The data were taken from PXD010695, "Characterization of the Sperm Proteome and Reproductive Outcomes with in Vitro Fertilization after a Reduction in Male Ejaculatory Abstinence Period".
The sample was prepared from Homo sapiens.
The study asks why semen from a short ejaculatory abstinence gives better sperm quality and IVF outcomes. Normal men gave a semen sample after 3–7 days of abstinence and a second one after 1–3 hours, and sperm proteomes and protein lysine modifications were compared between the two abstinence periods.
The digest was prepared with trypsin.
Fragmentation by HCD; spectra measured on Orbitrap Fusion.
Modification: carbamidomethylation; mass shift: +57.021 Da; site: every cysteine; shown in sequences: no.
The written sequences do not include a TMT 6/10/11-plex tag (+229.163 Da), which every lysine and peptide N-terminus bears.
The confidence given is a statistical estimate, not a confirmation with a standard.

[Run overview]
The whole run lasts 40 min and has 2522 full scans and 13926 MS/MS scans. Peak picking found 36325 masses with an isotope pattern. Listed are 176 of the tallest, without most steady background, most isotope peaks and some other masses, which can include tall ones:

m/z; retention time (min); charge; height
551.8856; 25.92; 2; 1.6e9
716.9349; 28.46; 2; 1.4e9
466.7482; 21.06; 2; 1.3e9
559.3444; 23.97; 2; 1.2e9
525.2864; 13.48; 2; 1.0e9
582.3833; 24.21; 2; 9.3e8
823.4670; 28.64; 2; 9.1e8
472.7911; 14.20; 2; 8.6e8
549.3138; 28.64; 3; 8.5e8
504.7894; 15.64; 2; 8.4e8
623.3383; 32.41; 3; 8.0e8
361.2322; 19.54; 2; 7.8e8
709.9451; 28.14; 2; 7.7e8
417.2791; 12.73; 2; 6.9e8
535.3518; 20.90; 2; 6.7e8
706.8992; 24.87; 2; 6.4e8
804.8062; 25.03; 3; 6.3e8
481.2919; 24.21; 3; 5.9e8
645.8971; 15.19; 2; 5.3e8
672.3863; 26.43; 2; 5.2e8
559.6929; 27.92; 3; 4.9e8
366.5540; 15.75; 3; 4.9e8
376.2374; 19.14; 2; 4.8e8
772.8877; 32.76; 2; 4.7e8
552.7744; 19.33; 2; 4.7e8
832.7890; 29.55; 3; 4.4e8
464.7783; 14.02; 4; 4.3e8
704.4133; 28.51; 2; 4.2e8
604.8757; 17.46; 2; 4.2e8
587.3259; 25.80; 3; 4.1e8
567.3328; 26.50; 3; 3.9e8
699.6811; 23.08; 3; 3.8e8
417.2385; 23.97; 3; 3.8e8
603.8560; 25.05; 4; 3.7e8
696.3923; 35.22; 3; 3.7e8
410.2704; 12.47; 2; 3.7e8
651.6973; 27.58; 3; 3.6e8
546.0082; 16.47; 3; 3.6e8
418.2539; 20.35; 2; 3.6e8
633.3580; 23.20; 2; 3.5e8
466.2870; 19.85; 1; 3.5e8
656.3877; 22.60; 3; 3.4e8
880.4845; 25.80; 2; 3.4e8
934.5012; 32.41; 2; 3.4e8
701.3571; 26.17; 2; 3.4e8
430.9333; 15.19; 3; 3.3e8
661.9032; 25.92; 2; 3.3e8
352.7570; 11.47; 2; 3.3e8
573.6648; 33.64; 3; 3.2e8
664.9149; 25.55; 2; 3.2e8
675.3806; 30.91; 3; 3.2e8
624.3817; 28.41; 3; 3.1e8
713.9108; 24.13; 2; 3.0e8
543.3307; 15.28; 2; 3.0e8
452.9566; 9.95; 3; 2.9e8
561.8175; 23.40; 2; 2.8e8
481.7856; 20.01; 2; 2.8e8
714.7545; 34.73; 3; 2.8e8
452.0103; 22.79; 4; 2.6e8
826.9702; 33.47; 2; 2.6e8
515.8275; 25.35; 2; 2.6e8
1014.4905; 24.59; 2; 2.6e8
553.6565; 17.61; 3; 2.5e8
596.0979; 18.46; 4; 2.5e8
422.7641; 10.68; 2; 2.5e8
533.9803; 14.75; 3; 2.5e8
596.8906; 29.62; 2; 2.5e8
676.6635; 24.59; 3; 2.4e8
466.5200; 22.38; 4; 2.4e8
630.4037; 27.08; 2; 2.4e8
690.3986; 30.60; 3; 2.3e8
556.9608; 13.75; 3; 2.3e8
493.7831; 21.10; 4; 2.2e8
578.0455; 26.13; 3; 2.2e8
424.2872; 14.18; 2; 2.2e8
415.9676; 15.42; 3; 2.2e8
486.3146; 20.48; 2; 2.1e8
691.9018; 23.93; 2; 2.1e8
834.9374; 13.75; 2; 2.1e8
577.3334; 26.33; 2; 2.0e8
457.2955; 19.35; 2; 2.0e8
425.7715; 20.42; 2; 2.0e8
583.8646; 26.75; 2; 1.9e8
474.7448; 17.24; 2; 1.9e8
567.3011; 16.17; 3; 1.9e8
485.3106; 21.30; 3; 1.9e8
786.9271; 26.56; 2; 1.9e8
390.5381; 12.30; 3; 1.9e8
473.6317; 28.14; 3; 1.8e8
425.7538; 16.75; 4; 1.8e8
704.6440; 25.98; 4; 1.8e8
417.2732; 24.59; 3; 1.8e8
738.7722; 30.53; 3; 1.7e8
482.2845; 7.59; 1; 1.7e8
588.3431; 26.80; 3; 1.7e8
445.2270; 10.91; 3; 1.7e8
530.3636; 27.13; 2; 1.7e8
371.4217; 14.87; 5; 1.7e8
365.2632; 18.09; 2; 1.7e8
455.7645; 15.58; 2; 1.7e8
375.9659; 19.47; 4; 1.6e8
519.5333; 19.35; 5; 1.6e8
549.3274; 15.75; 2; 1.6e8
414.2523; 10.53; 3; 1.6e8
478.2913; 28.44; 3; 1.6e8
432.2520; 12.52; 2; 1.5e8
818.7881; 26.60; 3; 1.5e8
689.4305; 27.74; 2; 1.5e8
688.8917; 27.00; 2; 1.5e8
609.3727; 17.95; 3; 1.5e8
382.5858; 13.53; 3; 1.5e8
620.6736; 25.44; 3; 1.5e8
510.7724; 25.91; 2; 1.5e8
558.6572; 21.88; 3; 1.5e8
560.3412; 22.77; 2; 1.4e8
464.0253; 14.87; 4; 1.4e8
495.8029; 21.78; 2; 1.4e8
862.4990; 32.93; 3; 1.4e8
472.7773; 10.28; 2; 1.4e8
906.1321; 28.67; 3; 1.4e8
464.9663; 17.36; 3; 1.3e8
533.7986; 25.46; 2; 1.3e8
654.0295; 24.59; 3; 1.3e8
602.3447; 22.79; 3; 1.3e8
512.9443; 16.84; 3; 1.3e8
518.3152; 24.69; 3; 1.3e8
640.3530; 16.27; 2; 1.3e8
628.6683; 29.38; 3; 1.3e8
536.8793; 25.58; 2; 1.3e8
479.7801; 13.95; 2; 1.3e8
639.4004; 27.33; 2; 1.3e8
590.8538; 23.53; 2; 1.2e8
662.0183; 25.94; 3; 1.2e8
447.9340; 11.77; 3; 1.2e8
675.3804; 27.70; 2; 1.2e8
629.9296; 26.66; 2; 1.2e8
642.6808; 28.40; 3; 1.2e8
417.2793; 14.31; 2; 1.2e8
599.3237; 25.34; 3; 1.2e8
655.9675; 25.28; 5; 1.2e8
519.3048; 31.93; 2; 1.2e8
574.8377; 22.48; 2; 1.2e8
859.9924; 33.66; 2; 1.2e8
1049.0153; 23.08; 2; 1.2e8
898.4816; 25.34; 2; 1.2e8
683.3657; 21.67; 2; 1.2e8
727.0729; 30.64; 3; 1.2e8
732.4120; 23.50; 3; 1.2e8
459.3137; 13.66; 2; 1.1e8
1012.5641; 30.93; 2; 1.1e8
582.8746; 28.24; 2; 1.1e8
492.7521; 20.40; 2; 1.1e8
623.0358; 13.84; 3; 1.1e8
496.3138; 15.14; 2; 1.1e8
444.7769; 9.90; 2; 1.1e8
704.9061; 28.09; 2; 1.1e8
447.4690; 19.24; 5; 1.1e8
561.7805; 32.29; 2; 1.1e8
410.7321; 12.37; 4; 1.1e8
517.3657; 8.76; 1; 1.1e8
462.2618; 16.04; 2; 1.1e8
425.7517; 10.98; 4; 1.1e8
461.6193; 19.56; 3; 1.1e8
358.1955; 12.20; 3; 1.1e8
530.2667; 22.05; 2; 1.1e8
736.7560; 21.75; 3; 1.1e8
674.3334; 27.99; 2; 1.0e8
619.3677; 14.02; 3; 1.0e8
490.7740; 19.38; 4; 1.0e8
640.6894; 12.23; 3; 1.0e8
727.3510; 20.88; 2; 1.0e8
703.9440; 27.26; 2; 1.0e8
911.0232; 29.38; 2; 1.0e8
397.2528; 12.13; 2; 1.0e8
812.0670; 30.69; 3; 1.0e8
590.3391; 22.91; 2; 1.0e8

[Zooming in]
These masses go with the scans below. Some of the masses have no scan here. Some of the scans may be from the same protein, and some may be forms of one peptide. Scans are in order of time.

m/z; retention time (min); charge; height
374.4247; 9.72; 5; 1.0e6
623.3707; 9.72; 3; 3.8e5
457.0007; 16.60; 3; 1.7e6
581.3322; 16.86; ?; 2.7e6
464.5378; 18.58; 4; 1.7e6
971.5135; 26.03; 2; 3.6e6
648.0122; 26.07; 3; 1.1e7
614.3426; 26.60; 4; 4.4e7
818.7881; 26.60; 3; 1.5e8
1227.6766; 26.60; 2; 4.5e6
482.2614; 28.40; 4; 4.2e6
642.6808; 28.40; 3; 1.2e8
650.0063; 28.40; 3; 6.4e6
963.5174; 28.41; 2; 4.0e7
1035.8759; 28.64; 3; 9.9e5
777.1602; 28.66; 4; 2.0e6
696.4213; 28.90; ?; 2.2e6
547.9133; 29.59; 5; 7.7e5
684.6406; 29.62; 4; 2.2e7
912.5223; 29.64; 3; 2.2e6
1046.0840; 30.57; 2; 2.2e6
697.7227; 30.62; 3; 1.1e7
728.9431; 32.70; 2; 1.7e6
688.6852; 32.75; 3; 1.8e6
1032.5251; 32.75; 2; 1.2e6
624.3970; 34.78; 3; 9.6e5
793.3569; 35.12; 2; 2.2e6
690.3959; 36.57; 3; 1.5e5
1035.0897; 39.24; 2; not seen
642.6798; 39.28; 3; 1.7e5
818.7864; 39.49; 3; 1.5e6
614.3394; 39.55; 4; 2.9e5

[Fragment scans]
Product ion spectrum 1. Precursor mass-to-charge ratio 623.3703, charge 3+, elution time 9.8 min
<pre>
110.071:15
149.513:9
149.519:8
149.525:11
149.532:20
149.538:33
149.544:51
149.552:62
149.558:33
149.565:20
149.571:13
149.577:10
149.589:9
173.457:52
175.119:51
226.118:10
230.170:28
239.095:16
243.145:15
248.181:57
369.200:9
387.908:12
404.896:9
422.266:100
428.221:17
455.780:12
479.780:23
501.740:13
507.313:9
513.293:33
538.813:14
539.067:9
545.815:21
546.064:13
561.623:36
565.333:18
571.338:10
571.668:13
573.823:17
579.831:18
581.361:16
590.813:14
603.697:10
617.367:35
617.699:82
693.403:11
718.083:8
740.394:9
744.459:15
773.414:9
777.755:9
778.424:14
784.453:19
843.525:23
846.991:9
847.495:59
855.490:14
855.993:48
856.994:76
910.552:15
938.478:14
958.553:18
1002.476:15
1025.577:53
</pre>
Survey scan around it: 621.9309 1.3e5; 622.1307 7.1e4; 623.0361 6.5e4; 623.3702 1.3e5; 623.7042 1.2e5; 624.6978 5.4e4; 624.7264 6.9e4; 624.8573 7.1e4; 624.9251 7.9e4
Leading candidate: AHKDDVPKDR
Estimated probability: 0.99
Source protein: Uncharacterized protein C16orf96 (C16orf96, A6NNT2)
Annotated peaks: immonium H (110.071); y1 (175.119); tag ion (230.170); y5^2 (422.266); b4^2 (455.780); y6^2 (479.780); b5^2 (513.293); precursor-H2O^3 (617.367); precursor-NH3^3 (617.699); y4 (744.459); y9^2 (784.453); y5 (843.525); b9^2 (847.495); b4 (910.552); y6 (958.553); b5 (1025.577)

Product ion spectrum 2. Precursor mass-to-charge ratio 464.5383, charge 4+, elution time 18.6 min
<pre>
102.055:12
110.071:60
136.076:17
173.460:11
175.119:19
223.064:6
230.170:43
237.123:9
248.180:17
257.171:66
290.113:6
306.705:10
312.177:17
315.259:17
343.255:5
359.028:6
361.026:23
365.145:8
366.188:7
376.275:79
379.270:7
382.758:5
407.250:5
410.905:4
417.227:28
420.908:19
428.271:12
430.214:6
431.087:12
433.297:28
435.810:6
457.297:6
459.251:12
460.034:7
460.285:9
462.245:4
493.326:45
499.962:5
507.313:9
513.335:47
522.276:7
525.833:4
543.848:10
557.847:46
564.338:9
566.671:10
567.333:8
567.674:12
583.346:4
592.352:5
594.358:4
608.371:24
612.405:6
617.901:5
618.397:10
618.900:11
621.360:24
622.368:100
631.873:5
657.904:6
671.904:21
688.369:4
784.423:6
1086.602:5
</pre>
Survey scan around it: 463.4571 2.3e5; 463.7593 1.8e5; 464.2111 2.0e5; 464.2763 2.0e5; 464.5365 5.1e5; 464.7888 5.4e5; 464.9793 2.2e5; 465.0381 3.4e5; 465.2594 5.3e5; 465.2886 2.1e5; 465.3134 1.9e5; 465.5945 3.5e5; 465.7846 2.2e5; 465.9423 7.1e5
Leading candidate: VKALDEEVHK
Estimated probability: 0.99
Source protein: Glutamine--fructose-6-phosphate aminotransferase [isomerizing] 1 (GFPT1, Q06210)
Annotated peaks: immonium E (102.055); immonium H (110.071); tag ion (230.170); y2^2 (257.171); y3^2 (306.705); y1 (376.275); b3^2 (379.270); b4^2 (435.810); precursor-H2O^4 (460.034); precursor-NH3^4 (460.285); b5^2 (493.326); y2 (513.335); b6^2 (557.847); y3 (612.405); b7^2 (622.368); b8^2 (671.904)

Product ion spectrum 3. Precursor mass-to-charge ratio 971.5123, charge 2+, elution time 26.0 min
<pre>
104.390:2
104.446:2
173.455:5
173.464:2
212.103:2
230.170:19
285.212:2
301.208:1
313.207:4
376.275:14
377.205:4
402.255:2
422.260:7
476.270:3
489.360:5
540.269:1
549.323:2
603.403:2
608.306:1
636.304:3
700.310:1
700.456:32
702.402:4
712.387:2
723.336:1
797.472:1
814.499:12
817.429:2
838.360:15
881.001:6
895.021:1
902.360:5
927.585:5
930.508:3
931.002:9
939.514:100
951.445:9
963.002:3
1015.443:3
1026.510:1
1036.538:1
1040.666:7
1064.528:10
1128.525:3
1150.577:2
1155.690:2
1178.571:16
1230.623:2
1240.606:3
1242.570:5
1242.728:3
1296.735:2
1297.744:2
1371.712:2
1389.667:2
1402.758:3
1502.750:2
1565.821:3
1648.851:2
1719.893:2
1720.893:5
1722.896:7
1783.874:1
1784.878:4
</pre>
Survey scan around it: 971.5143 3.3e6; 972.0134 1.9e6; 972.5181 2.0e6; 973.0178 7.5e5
Leading candidate: M(+15.99)YCSDLLNPNLK
Estimated probability: 0.99
Source protein: Sperm acrosome membrane-associated protein 3 (SPACA3, Q8IXA5)
Annotated peaks: tag ion (230.170); y1 (376.275); b1 (377.205); b2-CH4SO (476.270); y2 (489.360); b2 (540.269); y3 (603.403); b3-CH4SO (636.304); y4 (700.456); b4-CH4SO (723.336); y5-NH3 (797.472); y5 (814.499); b5-CH4SO (838.360); b5 (902.360); y6 (927.585); precursor-CH4SO^2 (939.514); b6-CH4SO (951.445); precursor-NH3^2 (963.002); b6 (1015.443); y7 (1040.666); b7-CH4SO (1064.528); b7 (1128.525); y8 (1155.690); b8-CH4SO (1178.571); b8 (1242.570); y9 (1242.728); b10-CH4SO (1389.667); y10 (1402.758); b11-CH4SO (1502.750); y11 (1565.821)

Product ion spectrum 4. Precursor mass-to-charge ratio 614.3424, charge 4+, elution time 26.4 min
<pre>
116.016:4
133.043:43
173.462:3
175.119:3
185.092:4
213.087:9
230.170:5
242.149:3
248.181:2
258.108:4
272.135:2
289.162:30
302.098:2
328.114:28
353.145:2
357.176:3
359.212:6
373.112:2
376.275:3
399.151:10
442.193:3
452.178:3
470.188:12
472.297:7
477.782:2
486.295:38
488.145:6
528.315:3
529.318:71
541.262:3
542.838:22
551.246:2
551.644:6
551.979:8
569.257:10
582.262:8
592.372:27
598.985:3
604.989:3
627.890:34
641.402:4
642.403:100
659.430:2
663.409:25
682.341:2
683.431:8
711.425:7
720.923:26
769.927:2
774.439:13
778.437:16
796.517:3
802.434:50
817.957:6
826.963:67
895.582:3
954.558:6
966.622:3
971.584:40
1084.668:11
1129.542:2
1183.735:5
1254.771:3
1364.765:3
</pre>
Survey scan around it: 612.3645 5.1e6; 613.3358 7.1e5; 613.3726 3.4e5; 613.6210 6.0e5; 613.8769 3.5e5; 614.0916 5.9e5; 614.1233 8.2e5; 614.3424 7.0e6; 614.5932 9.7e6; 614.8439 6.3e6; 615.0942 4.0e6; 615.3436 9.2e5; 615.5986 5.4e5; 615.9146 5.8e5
Leading candidate: ELGICPDDAAVIPIKN(+0.98)NR
Estimated probability: 0.98
Source protein: Prolactin-inducible protein (PIP, P12273)
Annotated peaks: immonium C(cam) (133.043); y1 (175.119); internal PD-CO (185.092); internal PD (213.087); tag ion (230.170); internal AAV (242.149); internal DAA (258.108); y2-NH3 (272.135); y2 (289.162); internal DDA (302.098); internal PDD (328.114); internal DAAV (357.176); b1 (359.212); internal PDDA (399.151); internal PDDAA (470.188); b2 (472.297); y6-NH3^2 (477.782); y6^2 (486.295); internal CPDD (488.145); b3 (529.318); y7^2 (542.838); y13^3 (551.644); y13^3 isotope (551.979); internal PDDAAV (569.257); y8^2 (592.372); y14^3 (604.989); y9^2 (627.890); b4 (642.403); y10^2 (663.409); internal PIKN(+0.98) (683.431); y11^2 (720.923); y12-NH3^2 (769.927); a5 (774.439); y12^2 (778.437); b5 (802.434); y13-H2O^2 (817.957); y13^2 (826.963); y6-NH3 (954.558); y6 (971.584); y7 (1084.668); b8 (1129.542); y8 (1183.735); y9 (1254.771)

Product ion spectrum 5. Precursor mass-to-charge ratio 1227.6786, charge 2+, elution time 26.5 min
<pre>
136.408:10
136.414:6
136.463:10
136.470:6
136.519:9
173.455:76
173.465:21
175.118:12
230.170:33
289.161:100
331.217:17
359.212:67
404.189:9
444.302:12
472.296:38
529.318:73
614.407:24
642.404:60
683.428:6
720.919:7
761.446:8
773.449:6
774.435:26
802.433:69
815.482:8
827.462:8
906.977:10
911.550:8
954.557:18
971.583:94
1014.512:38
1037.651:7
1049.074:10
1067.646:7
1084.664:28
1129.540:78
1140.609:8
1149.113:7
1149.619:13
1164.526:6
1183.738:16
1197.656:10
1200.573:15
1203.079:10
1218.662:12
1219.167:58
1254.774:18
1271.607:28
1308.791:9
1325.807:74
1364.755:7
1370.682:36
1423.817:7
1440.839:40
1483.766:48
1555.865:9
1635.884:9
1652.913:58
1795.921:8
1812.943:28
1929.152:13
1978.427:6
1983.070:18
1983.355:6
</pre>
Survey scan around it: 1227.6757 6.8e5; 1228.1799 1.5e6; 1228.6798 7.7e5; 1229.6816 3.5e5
Same neutral mass as scan 4, in a different charge state and at about the same time. The peaks in common include scan 4's b8, y1, y2, y6, y7, y8, y9 and y11^2.
Leading candidate: ELGICPDDAAVIPIKN(+0.98)NR
Estimated probability: 0.98
Source protein: Prolactin-inducible protein (PIP, P12273)
Annotated peaks: y1 (175.118); tag ion (230.170); y2 (289.161); a1 (331.217); b1 (359.212); y3 (404.189); a2 (444.302); b2 (472.296); b3 (529.318); a4 (614.407); b4 (642.404); internal PIKN(+0.98) (683.428); y11^2 (720.919); y4 (761.446); a5 (774.435); b5 (802.433); y14^2 (906.977); y6-NH3 (954.557); y6 (971.583); b7 (1014.512); y7-NH3 (1067.646); y7 (1084.664); b8 (1129.540); b17^2 (1140.609); y8 (1183.738); b9 (1200.573); precursor-H2O^2 (1218.662); precursor-NH3^2 (1219.167); y9 (1254.774); b10 (1271.607); y10-NH3 (1308.791); y10 (1325.807); b11 (1370.682); y11-NH3 (1423.817); y11 (1440.839); b12 (1483.766); y12 (1555.865); y13-NH3 (1635.884); y13 (1652.913); y14-NH3 (1795.921); y14 (1812.943); y16 (1983.070)

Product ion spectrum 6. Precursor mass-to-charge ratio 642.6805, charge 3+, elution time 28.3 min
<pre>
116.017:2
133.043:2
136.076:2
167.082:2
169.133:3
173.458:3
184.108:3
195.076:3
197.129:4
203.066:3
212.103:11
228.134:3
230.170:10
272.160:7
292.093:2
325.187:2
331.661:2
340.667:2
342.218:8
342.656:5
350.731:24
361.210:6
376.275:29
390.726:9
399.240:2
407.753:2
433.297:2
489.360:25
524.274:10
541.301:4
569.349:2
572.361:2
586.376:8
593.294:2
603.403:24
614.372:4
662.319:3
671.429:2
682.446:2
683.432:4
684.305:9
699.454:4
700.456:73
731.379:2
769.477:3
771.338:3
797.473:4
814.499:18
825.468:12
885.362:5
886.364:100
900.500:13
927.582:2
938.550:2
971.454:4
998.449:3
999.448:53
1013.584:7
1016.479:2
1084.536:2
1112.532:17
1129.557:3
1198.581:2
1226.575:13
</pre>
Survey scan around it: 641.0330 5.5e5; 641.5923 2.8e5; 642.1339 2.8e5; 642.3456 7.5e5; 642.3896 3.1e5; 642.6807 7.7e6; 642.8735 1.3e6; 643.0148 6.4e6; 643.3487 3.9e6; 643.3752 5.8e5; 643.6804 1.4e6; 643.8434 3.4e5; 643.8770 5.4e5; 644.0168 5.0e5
Relative to scan 3, the neutral mass is about 15.99 Da lighter. The peaks in common include that scan's y1, y2, y3, y4, y5 and y6. Moved by the same mass: that scan's b1 to 361.210, b2 to 524.274, b5 to 886.364, b6 to 999.448, b7 to 1112.532.
Leading candidate: MYCSDLLNPNLK
Estimated probability: 0.99
Source protein: Sperm acrosome membrane-associated protein 3 (SPACA3, Q8IXA5)
Annotated peaks: immonium C(cam) (133.043); immonium Y (136.076); internal NP-CO (184.108); internal SD (203.066); internal NP (212.103); internal LN (228.134); tag ion (230.170); internal LNP (325.187); y4-NH3^2 (342.218); y4^2 (350.731); b1 (361.210); y1 (376.275); y5-NH3^2 (399.240); y5^2 (407.753); y2 (489.360); b2 (524.274); y8-H2O^2 (569.349); y3-NH3 (586.376); y3 (603.403); y4-H2O (682.446); y4-NH3 (683.432); b3 (684.305); y4 (700.456); b4 (771.338); y5-NH3 (797.473); y5 (814.499); b5 (886.364); y6 (927.582); a6 (971.454); b6 (999.448); a7 (1084.536); b7 (1112.532); a8 (1198.581); b8 (1226.575)

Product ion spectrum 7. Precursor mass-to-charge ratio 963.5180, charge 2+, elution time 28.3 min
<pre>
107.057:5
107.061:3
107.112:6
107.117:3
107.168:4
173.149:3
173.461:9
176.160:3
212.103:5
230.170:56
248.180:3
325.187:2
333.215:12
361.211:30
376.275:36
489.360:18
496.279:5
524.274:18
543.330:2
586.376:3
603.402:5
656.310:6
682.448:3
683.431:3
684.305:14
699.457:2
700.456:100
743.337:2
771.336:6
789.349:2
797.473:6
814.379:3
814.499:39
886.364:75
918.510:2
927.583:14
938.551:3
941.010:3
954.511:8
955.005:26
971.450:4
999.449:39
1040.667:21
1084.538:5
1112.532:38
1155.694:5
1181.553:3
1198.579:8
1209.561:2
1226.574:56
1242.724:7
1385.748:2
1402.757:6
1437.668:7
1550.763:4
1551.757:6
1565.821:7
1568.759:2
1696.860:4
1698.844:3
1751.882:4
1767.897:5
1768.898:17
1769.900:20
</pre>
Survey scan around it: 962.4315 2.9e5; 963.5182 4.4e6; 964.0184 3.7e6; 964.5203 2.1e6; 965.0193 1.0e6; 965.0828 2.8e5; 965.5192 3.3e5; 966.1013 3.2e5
The same neutral mass as scan 6, in a different charge state and at about the same time. Shared peaks include that scan's b7, b8, y1, y2, y3, y4, y5 and y6.
Leading candidate: MYCSDLLNPNLK
Estimated probability: 0.99
Source protein: Sperm acrosome membrane-associated protein 3 (SPACA3, Q8IXA5)
Annotated peaks: internal NP (212.103); tag ion (230.170); internal LNP (325.187); a1 (333.215); b1 (361.211); y1 (376.275); y2 (489.360); a2 (496.279); b2 (524.274); y3-NH3 (586.376); y3 (603.402); a3 (656.310); y4-H2O (682.448); y4-NH3 (683.431); b3 (684.305); y4 (700.456); a4 (743.337); b4 (771.336); y5-NH3 (797.473); y5 (814.499); b5 (886.364); y6 (927.583); precursor-H2O^2 (954.511); precursor-NH3^2 (955.005); a6 (971.450); b6 (999.449); y7 (1040.667); a7 (1084.538); b7 (1112.532); y8 (1155.694); a8 (1198.579); b8 (1226.574); y9 (1242.724); y10 (1402.757); b10 (1437.668); b11 (1550.763); b11 isotope (1551.757); y11 (1565.821)

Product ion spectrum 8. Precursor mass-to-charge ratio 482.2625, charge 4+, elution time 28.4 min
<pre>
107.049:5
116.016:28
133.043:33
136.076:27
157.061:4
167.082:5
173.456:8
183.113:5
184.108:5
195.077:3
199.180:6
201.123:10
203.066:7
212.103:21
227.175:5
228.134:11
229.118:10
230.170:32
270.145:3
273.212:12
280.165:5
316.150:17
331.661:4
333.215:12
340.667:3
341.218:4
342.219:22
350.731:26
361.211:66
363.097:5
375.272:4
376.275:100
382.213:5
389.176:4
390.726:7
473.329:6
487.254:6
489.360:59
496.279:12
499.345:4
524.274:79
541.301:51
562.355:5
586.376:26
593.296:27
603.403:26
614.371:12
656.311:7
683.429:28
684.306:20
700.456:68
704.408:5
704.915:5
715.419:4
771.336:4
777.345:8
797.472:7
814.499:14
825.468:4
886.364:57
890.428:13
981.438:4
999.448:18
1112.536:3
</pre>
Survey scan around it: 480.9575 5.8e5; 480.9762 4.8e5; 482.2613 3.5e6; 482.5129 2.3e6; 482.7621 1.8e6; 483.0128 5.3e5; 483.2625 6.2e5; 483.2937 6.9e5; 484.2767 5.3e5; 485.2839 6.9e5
Same neutral mass as scan 7, at another charge and at about the same time. The peaks in common include scan 7's b5, b6, b7, y1, y2, y3, y4 and y5.
Leading candidate: MYCSDLLNPNLK
Estimated probability: 0.99
Source protein: Sperm acrosome membrane-associated protein 3 (SPACA3, Q8IXA5)
Annotated peaks: immonium C(cam) (133.043); immonium Y (136.076); internal NP-CO (184.108); internal LL-CO (199.180); internal DL-CO (201.123); internal SD (203.066); internal NP (212.103); internal LL (227.175); internal LN (228.134); internal DL (229.118); tag ion (230.170); internal SDL (316.150); a1 (333.215); internal LLN (341.218); y4-NH3^2 (342.219); y4^2 (350.731); b1 (361.211); internal CSD (363.097); y1 (376.275); y2 (489.360); a2 (496.279); b2 (524.274); y3-NH3 (586.376); y3 (603.403); a3 (656.311); y4-NH3 (683.429); b3 (684.306); y4 (700.456); b4 (771.336); y5-NH3 (797.472); y5 (814.499); b5 (886.364); b6-H2O (981.438); b6 (999.448); b7 (1112.536)

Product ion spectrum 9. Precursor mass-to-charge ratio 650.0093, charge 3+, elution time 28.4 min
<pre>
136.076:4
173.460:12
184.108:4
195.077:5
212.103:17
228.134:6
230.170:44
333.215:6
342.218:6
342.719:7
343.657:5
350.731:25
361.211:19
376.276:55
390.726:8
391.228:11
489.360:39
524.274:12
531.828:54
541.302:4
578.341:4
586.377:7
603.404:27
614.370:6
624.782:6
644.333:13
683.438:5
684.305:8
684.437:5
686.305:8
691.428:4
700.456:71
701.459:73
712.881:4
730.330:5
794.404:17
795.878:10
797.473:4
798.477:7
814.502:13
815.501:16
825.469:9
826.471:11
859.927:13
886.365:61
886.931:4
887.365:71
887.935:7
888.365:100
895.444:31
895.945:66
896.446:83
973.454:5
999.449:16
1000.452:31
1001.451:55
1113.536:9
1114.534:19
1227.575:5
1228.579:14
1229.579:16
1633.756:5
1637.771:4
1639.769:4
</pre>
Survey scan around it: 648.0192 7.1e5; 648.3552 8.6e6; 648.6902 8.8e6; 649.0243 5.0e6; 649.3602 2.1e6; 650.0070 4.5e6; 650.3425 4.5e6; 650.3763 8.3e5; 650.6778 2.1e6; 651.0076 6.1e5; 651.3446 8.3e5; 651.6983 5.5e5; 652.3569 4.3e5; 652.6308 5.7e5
Leading candidate: unassigned

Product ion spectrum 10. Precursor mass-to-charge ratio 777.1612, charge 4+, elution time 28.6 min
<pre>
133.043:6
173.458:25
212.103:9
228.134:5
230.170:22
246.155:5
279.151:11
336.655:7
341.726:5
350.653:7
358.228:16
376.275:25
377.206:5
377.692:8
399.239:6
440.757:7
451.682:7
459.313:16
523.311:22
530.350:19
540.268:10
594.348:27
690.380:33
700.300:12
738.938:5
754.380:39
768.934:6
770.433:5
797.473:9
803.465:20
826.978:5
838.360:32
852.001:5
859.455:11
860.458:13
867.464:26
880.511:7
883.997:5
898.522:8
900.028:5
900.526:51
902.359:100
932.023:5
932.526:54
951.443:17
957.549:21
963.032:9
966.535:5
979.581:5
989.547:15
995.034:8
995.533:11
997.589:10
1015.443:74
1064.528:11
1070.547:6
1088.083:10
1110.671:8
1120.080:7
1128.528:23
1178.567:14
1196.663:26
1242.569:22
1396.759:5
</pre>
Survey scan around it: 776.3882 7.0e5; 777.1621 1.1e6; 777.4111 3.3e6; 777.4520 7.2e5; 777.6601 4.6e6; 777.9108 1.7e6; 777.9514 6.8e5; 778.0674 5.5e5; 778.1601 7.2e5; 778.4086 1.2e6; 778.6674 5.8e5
Compared with scan 3, the neutral mass is about 1163.61 Da heavier. Shared peaks include scan 3's b1, b2, b5, b6, b7, b8 and y1.
Leading candidate: M(+15.99)YCSDLLNPNLKDTVICAM(+15.99)K
Estimated probability: 0.99
Source protein: Sperm acrosome membrane-associated protein 3 (SPACA3, Q8IXA5)
Annotated peaks: immonium C(cam) (133.043); internal NP (212.103); internal LN (228.134); tag ion (230.170); y1 (376.275); b1 (377.206); y4^2 (377.692); y2-CH4SO (459.313); y2 (523.311); y3-CH4SO (530.350); b2 (540.268); y3 (594.348); y4-CH4SO (690.380); b3 (700.300); y4 (754.380); y9^2 (770.433); internal PNLKD (797.473); y5-CH4SO (803.465); y10^2 (826.978); b5-CH4SO (838.360); y11-CH4SO^2 (852.001); y5 (867.464); y11^2 (883.997); internal PNLKDT (898.522); y12-CH4SO^2 (900.526); b5 (902.359); y12^2 (932.526); b6-CH4SO (951.443); y13-CH4SO^2 (957.549); y6 (966.535); y13^2 (989.547); b6 (1015.443); b7-CH4SO (1064.528); b14^2 (1070.547); b15^2 (1120.080); b7 (1128.528); b8-CH4SO (1178.567); b8 (1242.569)

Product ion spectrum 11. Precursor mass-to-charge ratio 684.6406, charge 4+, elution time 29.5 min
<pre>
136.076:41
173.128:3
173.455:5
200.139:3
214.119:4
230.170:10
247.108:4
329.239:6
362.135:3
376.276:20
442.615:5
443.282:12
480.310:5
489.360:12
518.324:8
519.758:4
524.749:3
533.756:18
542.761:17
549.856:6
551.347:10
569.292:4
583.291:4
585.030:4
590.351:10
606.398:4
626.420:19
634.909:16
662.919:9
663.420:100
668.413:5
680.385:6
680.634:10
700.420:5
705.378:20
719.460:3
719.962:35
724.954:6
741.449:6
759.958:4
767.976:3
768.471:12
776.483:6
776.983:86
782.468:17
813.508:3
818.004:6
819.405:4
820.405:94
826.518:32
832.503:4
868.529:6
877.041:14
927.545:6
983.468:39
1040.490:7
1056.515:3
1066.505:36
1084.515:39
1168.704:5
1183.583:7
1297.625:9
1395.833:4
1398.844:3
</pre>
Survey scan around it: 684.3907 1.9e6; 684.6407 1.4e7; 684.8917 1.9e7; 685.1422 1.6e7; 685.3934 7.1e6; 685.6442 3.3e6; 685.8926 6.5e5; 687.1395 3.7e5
Leading candidate: VNFDDYTVNLGGLKDHIK
Estimated probability: 0.99
Source protein: Glutamine--fructose-6-phosphate aminotransferase [isomerizing] 1 (GFPT1, Q06210)
Annotated peaks: immonium Y (136.076); internal VN (214.119); tag ion (230.170); b1 (329.239); y1 (376.276); y8^3 (442.615); b2 (443.282); y9^3 (480.310); y2 (489.360); y10^3 (518.324); y5^2 (549.856); y11^3 (551.347); y12^3 (585.030); b3 (590.351); y6^2 (606.398); y3 (626.420); y7^2 (634.909); y8^2 (663.420); precursor-NH3^4 (680.385); precursor-NH3^4 isotope (680.634); b4 (705.378); y9^2 (719.962); y4 (741.449); y10-H2O^2 (767.976); y10-NH3^2 (768.471); y10^2 (776.983); y11-NH3^2 (818.004); b5 (820.405); y11^2 (826.518); y12-NH3^2 (868.529); y12^2 (877.041); b6 (983.468); a7 (1056.515); b7-H2O (1066.505); b7 (1084.515); b8 (1183.583); b9 (1297.625)

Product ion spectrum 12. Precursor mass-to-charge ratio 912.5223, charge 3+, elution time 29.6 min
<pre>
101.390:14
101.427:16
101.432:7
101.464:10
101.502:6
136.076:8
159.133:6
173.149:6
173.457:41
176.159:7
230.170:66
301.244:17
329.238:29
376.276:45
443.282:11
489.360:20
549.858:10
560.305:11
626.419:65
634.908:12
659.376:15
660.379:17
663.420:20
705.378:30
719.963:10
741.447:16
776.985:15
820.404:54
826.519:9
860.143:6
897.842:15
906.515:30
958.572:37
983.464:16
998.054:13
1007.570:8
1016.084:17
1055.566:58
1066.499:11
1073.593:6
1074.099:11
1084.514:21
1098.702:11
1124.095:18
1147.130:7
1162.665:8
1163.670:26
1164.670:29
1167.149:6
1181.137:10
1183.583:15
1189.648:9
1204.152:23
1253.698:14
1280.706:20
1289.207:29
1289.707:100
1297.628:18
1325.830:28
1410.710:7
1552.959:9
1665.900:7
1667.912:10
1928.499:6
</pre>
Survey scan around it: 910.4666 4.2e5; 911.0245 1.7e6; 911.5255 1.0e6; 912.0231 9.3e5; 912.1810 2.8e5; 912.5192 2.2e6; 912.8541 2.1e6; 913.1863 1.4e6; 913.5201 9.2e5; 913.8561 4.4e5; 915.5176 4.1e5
The same neutral mass as scan 11, at another charge and at about the same time. The peaks in common include that scan's y3, y4, y5^2, y7^2, y8^2, y9^2, y10^2 and y11^2.
Leading candidate: VNFDDYTVNLGGLKDHIK
Estimated probability: 0.99
Source protein: Glutamine--fructose-6-phosphate aminotransferase [isomerizing] 1 (GFPT1, Q06210)
Annotated peaks: immonium Y (136.076); tag ion (230.170); a1 (301.244); b1 (329.238); y1 (376.276); b2 (443.282); y2 (489.360); y5^2 (549.858); y3 (626.419); y7^2 (634.908); y8^2 (663.420); b4 (705.378); y9^2 (719.963); y4 (741.447); y10^2 (776.985); b5 (820.404); y11^2 (826.519); precursor-H2O^3 (906.515); y13^2 (958.572); b6 (983.464); b14^2 (998.054); y14-NH3^2 (1007.570); y14^2 (1016.084); b15^2 (1055.566); b7-H2O (1066.499); y15^2 (1073.593); y15^2 isotope (1074.099); b7 (1084.514); y5 (1098.702); b16^2 (1124.095); y16^2 (1147.130); b8 (1183.583); y17^2 (1204.152); b9 (1297.628); y8 (1325.830); b10 (1410.710); y10 (1552.959)

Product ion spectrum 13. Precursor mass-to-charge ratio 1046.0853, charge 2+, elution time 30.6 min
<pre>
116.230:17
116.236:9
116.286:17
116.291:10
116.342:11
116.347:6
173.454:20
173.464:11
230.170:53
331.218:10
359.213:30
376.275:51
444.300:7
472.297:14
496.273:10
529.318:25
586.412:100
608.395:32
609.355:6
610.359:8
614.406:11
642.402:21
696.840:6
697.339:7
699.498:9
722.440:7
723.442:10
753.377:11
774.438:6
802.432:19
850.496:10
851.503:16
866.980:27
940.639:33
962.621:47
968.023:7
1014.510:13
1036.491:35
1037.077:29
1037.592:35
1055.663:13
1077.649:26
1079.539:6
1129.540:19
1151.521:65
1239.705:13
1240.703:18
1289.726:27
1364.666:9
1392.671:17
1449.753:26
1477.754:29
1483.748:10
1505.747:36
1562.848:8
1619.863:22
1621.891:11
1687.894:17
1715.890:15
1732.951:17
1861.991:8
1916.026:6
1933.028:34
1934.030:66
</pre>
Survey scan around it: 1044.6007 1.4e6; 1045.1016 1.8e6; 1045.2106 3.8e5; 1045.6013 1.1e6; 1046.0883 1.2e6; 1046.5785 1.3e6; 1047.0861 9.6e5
Relative to scan 4, this peptide measures about 363.18 Da lighter. Shared peaks include scan 4's b1, b2, b3, b4 and b5.
Leading candidate: ELGICPDDAAVIPIK with a sodium ion in place of a proton (+21.982 Da) (unlocalised)
Estimated probability: 0.90
Source protein: Prolactin-inducible protein (PIP, P12273)
Annotated peaks: tag ion (230.170); a1 (331.218); b1 (359.213); y1 (376.275); a2 (444.300); b2 (472.297); b3 (529.318); y3 (586.412); a4 (614.406); b4 (642.402); y4 (699.498); a5 (774.438); b5 (802.432); y14^2 (866.980); y7 (940.639); b7 (1036.491); precursor-H2O^2 (1037.077); y8 (1055.663); b8 (1151.521); y10 (1289.726); a11 (1364.666); b11 (1392.671); y11 (1449.753); a12 (1477.754); b12 (1505.747); y12 (1562.848); y13 (1619.863); a14 (1687.894); b14 (1715.890); y14 (1732.951)

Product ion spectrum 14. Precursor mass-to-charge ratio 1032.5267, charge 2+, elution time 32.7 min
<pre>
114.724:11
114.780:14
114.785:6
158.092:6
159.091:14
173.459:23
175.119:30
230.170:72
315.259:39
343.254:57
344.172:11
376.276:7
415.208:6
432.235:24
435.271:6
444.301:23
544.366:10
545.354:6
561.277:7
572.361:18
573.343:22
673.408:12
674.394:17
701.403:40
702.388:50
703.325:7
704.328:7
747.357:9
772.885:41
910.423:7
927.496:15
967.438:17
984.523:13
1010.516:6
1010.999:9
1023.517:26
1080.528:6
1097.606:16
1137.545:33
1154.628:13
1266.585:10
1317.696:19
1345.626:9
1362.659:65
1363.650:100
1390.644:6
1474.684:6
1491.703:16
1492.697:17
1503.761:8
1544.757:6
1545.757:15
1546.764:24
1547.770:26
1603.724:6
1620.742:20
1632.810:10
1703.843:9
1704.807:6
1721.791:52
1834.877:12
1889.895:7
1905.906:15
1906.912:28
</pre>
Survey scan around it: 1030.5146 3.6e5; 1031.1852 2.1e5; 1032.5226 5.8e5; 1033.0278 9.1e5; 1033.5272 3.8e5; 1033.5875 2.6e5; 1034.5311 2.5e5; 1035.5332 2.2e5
Leading candidate: ITQEPQ(+0.98)GLGYWEAWR
Estimated probability: 0.80
Lower-ranked matches: ITQ(+0.98)EPQGLGYWEAWR [0.15]
Localization is not certain.
Source protein: Sperm acrosome membrane-associated protein 3 (SPACA3, Q8IXA5)
Annotated peaks (first sequence): y1-NH3 (158.092); immonium W (159.091); y1 (175.119); tag ion (230.170); a1 (315.259); b1 (343.254); y2-NH3 (344.172); y3-NH3 (415.208); y3 (432.235); b2 (444.301); a3 (544.366); y4 (561.277); b3 (572.361); a4 (673.408); b4 (701.403); y5 (747.357); y6 (910.423); b6 (927.496); y7 (967.438); b7 (984.523); precursor-H2O^2 (1023.517); y8 (1080.528); b8 (1097.606); y9 (1137.545); b9 (1154.628); y10 (1266.585); b10 (1317.696); y11-H2O (1345.626); y11 (1363.650); y12-H2O (1474.684); y12 (1492.697); b11 (1503.761); y13-NH3 (1603.724); y13 (1620.742); b12 (1632.810); b13 (1703.843); y14 (1721.791)

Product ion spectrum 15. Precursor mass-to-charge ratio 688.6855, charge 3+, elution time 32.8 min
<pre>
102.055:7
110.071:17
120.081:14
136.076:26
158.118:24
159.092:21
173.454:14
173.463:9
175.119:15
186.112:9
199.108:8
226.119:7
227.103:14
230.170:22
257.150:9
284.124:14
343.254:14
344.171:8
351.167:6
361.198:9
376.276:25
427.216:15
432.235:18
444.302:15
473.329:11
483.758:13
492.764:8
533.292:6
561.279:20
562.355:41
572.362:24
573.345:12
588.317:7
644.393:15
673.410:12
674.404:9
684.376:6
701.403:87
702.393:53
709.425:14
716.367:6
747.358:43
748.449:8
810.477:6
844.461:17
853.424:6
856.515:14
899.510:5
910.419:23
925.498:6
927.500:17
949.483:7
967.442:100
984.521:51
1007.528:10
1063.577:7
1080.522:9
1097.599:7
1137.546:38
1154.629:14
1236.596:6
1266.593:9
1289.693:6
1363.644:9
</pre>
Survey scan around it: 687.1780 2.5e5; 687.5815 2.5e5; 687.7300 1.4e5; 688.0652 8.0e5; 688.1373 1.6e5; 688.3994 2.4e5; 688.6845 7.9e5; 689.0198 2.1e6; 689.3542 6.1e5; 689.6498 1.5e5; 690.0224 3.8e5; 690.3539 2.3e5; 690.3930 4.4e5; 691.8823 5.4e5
Leading candidate: ITQEPQ(+0.98)GLGYWEAWR
Estimated probability: 0.99
Source protein: Sperm acrosome membrane-associated protein 3 (SPACA3, Q8IXA5)
Annotated peaks: immonium E (102.055); immonium Y (136.076); immonium W (159.092); y1 (175.119); internal EP-CO (199.108); internal EP (227.103); tag ion (230.170); internal PQ(+0.98)G (284.124); b1 (343.254); y2-NH3 (344.171); y2 (361.198); y3 (432.235); b2 (444.302); y4 (561.279); b3 (572.362); a4 (673.410); b4-NH3 (684.376); b4 (701.403); y5 (747.358); a6 (899.510); y6 (910.419); b6 (927.500); y7 (967.442); b7 (984.521); y8 (1080.522); b8 (1097.599); y9 (1137.546); b9 (1154.629); y10 (1266.593); y11 (1363.644)

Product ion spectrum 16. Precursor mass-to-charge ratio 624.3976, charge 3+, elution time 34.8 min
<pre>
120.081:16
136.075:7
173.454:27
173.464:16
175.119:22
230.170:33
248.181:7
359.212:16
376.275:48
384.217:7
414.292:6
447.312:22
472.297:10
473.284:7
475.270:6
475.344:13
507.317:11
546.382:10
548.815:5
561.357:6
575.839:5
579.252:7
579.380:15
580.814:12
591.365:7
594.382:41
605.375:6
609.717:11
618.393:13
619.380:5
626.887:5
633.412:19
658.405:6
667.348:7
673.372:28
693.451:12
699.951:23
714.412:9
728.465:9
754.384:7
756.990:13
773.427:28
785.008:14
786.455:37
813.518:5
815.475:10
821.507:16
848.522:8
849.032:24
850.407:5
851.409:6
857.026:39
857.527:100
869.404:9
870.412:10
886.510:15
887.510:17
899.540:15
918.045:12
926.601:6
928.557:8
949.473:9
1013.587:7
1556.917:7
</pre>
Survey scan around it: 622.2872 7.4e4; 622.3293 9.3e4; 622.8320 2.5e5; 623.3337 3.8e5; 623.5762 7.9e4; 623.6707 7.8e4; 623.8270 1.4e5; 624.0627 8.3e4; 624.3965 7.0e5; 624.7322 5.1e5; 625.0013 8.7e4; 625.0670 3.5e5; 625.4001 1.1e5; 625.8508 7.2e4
Leading candidate: EILETLIKGLQR
Estimated probability: 0.99
Source protein: Glutamine--fructose-6-phosphate aminotransferase [isomerizing] 1 (GFPT1, Q06210)
Annotated peaks: y1 (175.119); tag ion (230.170); b1 (359.212); b2 (472.297); y4 (473.284); y8^2 (579.380); precursor-H2O^3 (618.393); b8^2 (699.951); b9^2 (728.465); y11^2 (756.990); b10^2 (785.008); y5-NH3 (813.518); b5 (815.475); b11^2 (849.032); y6-NH3 (926.601); b6 (928.557)
Probably co-isolated: EIVSDLIDSCMK, charge 3, m/z 623.34; its peaks: y1 (376.275); y2 (507.317); y3 (667.348); y4 (754.384); b5 (773.427); y5 (869.404); b6 (886.510)

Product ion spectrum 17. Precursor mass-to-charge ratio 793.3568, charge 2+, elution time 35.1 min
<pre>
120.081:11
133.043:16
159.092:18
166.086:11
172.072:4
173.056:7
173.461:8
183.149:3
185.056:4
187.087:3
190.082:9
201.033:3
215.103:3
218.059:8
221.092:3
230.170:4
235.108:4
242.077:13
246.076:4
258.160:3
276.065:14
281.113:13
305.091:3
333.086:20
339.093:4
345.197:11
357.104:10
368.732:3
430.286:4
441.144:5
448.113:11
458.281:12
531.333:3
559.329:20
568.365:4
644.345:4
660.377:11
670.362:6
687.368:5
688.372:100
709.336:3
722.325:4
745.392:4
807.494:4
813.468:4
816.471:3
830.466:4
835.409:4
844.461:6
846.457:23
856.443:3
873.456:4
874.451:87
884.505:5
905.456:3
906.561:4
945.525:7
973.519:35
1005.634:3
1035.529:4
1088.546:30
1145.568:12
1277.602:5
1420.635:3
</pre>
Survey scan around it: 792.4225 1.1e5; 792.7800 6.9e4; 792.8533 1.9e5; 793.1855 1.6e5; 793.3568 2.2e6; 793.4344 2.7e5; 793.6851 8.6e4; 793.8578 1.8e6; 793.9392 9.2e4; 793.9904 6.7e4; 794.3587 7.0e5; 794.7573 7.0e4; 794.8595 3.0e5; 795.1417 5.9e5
Leading candidate: DLTEWVDGCDF
Estimated probability: 0.99
Source protein: Sperm acrosome membrane-associated protein 3 (SPACA3, Q8IXA5)
Annotated peaks: immonium F (120.081); immonium C(cam) (133.043); immonium W (159.092); y1 (166.086); internal DG (173.056); internal VD (215.103); internal GC (218.059); tag ion (230.170); internal CD (276.065); y2 (281.113); internal DGC (333.086); b1 (345.197); a2 (430.286); y3 (441.144); internal DGCD (448.113); b2 (458.281); a3 (531.333); b3 (559.329); a4 (660.377); b4-H2O (670.362); b4 (688.372); a5 (846.457); b5-H2O (856.443); b5 (874.451); a6 (945.525); b6 (973.519); b7 (1088.546); b8 (1145.568); b10 (1420.635)

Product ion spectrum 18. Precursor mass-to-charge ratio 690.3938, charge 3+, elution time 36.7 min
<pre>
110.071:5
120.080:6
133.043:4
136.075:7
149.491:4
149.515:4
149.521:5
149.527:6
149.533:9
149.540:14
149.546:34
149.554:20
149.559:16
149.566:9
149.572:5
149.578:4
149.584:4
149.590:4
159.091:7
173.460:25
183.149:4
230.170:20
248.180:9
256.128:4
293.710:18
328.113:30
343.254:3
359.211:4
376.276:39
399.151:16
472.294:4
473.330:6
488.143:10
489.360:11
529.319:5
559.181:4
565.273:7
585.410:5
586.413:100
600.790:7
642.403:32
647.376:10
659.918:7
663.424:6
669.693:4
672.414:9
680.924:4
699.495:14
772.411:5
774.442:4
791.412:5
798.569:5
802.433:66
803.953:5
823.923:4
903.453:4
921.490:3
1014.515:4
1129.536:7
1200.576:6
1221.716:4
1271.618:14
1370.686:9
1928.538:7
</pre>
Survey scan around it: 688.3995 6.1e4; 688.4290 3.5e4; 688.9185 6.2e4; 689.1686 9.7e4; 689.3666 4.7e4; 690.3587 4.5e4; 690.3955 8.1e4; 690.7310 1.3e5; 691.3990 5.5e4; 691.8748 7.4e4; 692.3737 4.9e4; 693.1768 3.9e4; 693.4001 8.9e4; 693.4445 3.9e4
Compared with scan 13, the neutral mass is about 22.00 Da lighter. Recurring here: that scan's b1, b2, b3, b4, b5, y1, y3 and y4. Shifted by that mass: that scan's b7 to 1014.515, b8 to 1129.536, b11 to 1370.686.
Leading candidate: ELGICPDDAAVIPIK
Estimated probability: 0.99
Source protein: Prolactin-inducible protein (PIP, P12273)
Annotated peaks: immonium C(cam) (133.043); tag ion (230.170); y3^2 (293.710); internal PDD (328.113); b1 (359.211); y1 (376.276); internal PDDA (399.151); b2 (472.294); internal CPDD (488.143); y2 (489.360); b3 (529.319); y3 (586.413); b4 (642.403); y4 (699.495); a5 (774.442); y5 (798.569); b5 (802.433); b7 (1014.515); b8 (1129.536); b9 (1200.576); b10 (1271.618); b11 (1370.686)

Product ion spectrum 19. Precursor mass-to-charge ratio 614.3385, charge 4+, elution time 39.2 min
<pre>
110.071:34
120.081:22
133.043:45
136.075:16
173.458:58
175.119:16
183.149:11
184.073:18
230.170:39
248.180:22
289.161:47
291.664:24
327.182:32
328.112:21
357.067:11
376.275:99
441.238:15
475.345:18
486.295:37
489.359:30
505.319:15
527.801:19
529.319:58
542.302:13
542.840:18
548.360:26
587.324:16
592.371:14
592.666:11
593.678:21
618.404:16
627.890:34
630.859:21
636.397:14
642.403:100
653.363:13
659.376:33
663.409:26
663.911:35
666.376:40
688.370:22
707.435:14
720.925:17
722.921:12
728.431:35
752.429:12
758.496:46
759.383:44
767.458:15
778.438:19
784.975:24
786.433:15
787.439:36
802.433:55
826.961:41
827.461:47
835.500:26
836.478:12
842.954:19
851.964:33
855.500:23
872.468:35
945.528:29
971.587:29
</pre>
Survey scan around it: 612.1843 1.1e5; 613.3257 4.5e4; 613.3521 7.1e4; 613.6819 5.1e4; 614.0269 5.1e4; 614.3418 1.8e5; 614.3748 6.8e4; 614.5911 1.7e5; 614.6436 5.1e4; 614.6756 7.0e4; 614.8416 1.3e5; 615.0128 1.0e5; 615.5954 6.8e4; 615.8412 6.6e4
Same precursor as scan 4, but 13 min later. Recurring here: scan 4's y6^2, y7^2, y8^2, y9^2, y10^2, y11^2, y12^2 and y13^2.
Leading candidate: ELGICPDDAAVIPIKN(+0.98)NR
Estimated probability: 0.85
Lower-ranked matches: anything else [0.15]
Source protein: Prolactin-inducible protein (PIP, P12273)
Annotated peaks: immonium C(cam) (133.043); y1 (175.119); tag ion (230.170); y2 (289.161); internal PDD (328.112); y6^2 (486.295); b3 (529.319); y7^2 (542.840); y8^2 (592.371); y9^2 (627.890); b4 (642.403); y10^2 (663.409); y10^2 isotope (663.911); y11^2 (720.925); y12^2 (778.438); b5 (802.433); y13^2 (826.961); y13^2 isotope (827.461); y6 (971.587)

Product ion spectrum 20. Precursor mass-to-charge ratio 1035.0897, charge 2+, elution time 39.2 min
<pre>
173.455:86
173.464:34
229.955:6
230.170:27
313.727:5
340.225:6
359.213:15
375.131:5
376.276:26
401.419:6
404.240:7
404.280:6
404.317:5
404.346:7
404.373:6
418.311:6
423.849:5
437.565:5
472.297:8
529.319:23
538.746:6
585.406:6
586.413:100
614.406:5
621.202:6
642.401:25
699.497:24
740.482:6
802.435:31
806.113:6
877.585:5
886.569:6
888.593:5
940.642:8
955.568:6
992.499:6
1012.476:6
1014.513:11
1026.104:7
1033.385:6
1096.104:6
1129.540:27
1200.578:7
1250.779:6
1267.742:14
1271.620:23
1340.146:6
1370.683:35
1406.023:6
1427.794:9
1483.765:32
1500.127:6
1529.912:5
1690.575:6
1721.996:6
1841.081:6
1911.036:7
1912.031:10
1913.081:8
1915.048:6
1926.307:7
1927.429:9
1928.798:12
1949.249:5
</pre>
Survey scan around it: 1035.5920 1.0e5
Same neutral mass as scan 18, at another charge, but 3 min later. Shared peaks include that scan's b7, b8, b9, b10, b11, y1, y3 and y4.
Leading candidate: ELGICPDDAAVIPIK
Estimated probability: 0.99
Source protein: Prolactin-inducible protein (PIP, P12273)
Annotated peaks: tag ion (230.170); b1 (359.213); y1 (376.276); b2 (472.297); b3 (529.319); y3 (586.413); a4 (614.406); b4 (642.401); y4 (699.497); b5 (802.435); y7 (940.642); b7 (1014.513); b8 (1129.540); b9 (1200.578); y10 (1267.742); b10 (1271.620); b11 (1370.683); b12 (1483.765)

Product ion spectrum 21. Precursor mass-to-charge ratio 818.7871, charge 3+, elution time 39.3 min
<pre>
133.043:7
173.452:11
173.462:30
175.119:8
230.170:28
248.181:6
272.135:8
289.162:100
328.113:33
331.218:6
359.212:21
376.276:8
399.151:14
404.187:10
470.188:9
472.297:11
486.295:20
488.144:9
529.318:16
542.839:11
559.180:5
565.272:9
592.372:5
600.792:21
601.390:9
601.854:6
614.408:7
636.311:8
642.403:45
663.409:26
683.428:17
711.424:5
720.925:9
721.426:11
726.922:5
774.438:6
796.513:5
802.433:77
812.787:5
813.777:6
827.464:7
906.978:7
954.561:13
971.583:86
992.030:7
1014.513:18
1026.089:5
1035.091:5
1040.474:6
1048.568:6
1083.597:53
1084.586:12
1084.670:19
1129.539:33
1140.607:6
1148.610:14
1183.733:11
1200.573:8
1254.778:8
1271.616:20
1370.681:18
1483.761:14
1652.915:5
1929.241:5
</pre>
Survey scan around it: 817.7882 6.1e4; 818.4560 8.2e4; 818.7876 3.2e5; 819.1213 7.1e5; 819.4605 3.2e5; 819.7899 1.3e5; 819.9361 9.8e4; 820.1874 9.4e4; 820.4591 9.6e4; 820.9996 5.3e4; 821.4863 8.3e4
Same neutral mass as scan 4, at another charge, but 13 min later. Shared peaks include scan 4's y6^2, y7, y7^2, y8, y8^2, y9, y10^2 and y11^2.
Leading candidate: ELGICPDDAAVIPIKN(+0.98)NR
Estimated probability: 0.99
Source protein: Prolactin-inducible protein (PIP, P12273)
Annotated peaks: immonium C(cam) (133.043); y1 (175.119); tag ion (230.170); y2-NH3 (272.135); y2 (289.162); internal PDD (328.113); a1 (331.218); b1 (359.212); internal PDDA (399.151); y3 (404.187); internal PDDAA (470.188); b2 (472.297); y6^2 (486.295); internal CPDD (488.144); b3 (529.318); y7^2 (542.839); y8^2 (592.372); a4 (614.408); b4 (642.403); y10^2 (663.409); internal PIKN(+0.98) (683.428); y11^2 (720.925); y11^2 isotope (721.426); a5 (774.438); b5 (802.433); precursor-H2O^3 (812.787); y14^2 (906.978); y6-NH3 (954.561); y6 (971.583); y16^2 (992.030); b7 (1014.513); b15^2 (1026.089); y17^2 (1048.568); b16^2 (1083.597); y7 (1084.670); b8 (1129.539); y8 (1183.733); b9 (1200.573); y9 (1254.778); b10 (1271.616); b11 (1370.681); b12 (1483.761); y13 (1652.915)

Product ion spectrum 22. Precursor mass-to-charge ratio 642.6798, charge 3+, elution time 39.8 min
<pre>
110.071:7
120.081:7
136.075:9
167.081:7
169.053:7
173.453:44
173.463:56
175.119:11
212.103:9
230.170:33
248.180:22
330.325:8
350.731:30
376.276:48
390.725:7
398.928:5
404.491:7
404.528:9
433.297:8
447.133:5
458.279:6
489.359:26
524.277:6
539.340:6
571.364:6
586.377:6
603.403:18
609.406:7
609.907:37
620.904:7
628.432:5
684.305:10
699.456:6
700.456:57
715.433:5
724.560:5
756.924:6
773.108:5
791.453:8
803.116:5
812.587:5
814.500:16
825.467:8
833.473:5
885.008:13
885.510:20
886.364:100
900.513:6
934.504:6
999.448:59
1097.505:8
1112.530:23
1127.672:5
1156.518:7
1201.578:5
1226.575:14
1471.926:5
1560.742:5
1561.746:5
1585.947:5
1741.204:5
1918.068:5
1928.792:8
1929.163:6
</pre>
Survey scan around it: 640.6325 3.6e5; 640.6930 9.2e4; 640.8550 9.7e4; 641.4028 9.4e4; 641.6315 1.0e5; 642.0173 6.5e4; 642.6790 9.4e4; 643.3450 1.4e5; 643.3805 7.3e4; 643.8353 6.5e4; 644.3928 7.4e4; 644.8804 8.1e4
The same precursor as scan 6, but 11 min later. Recurring here: scan 6's b7, b8, y1, y2, y3, y4, y4^2 and y5.
Leading candidate: MYCSDLLNPNLK
Estimated probability: 0.99
Source protein: Sperm acrosome membrane-associated protein 3 (SPACA3, Q8IXA5)
Annotated peaks: immonium Y (136.075); internal NP (212.103); tag ion (230.170); y4^2 (350.731); y1 (376.276); y2 (489.359); b2 (524.277); y3-NH3 (586.377); y3 (603.403); b3 (684.305); y4 (700.456); y5 (814.500); b5 (886.364); b6 (999.448); b7 (1112.530); b8 (1226.575)

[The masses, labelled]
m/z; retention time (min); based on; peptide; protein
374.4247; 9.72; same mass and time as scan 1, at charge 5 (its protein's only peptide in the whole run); AHKDDVPKDR; C16orf96 (rests on one peptide)
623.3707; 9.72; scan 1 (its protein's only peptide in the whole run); AHKDDVPKDR; C16orf96 (rests on one peptide)
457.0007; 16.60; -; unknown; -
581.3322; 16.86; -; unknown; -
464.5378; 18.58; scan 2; VKALDEEVHK; GFPT1
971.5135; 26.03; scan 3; M(+15.99)YCSDLLNPNLK; SPACA3
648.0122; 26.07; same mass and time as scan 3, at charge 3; M(+15.99)YCSDLLNPNLK; SPACA3
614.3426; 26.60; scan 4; ELGICPDDAAVIPIKN(+0.98)NR; PIP
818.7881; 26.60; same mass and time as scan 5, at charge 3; ELGICPDDAAVIPIKN(+0.98)NR; PIP
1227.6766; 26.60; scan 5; ELGICPDDAAVIPIKN(+0.98)NR; PIP
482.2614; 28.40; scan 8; MYCSDLLNPNLK; SPACA3
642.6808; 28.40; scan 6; MYCSDLLNPNLK; SPACA3
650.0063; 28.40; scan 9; unknown; -
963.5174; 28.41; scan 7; MYCSDLLNPNLK; SPACA3
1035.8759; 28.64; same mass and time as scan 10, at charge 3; M(+15.99)YCSDLLNPNLKDTVICAM(+15.99)K; SPACA3
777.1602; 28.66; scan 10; M(+15.99)YCSDLLNPNLKDTVICAM(+15.99)K; SPACA3
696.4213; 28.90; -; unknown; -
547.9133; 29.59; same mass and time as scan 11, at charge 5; VNFDDYTVNLGGLKDHIK; GFPT1
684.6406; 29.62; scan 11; VNFDDYTVNLGGLKDHIK; GFPT1
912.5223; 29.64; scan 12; VNFDDYTVNLGGLKDHIK; GFPT1
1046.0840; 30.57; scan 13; ELGICPDDAAVIPIK plus a sodium ion in place of a proton (+21.982 Da), site not determined; PIP
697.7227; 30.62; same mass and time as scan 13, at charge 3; ELGICPDDAAVIPIK with a sodium ion in place of a proton (+21.982 Da) (unlocalised); PIP
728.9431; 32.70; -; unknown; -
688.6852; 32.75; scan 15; ITQEPQ(+0.98)GLGYWEAWR; SPACA3
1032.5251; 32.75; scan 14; ITQEPQ(+0.98)GLGYWEAWR (site uncertain); SPACA3
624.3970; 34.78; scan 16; EILETLIKGLQR; GFPT1
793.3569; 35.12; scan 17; DLTEWVDGCDF; SPACA3
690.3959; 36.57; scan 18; ELGICPDDAAVIPIK; PIP
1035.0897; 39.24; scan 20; ELGICPDDAAVIPIK; PIP
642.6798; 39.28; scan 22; MYCSDLLNPNLK; SPACA3
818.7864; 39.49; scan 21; ELGICPDDAAVIPIKN(+0.98)NR; PIP
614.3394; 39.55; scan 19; ELGICPDDAAVIPIKN(+0.98)NR; PIP

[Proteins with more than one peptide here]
- Scans 2, 11, 12 and 16: 3 peptides of Glutamine--fructose-6-phosphate aminotransferase [isomerizing] 1 (GFPT1, Q06210). These scans cover residues 18-29, 66-75 and 362-379 of its 699 residues.
- Scans 3, 6, 7, 8, 10, 14, 15, 17 and 22: 4 peptides of Sperm acrosome membrane-associated protein 3 (SPACA3, Q8IXA5). These scans cover residues 164-198 and 205-215 of its 215 residues.
- Scans 4, 5, 13, 18, 19, 20 and 21: 2 peptides of Prolactin-inducible protein (PIP, P12273). These scans cover residues 119-136 of its 146 residues.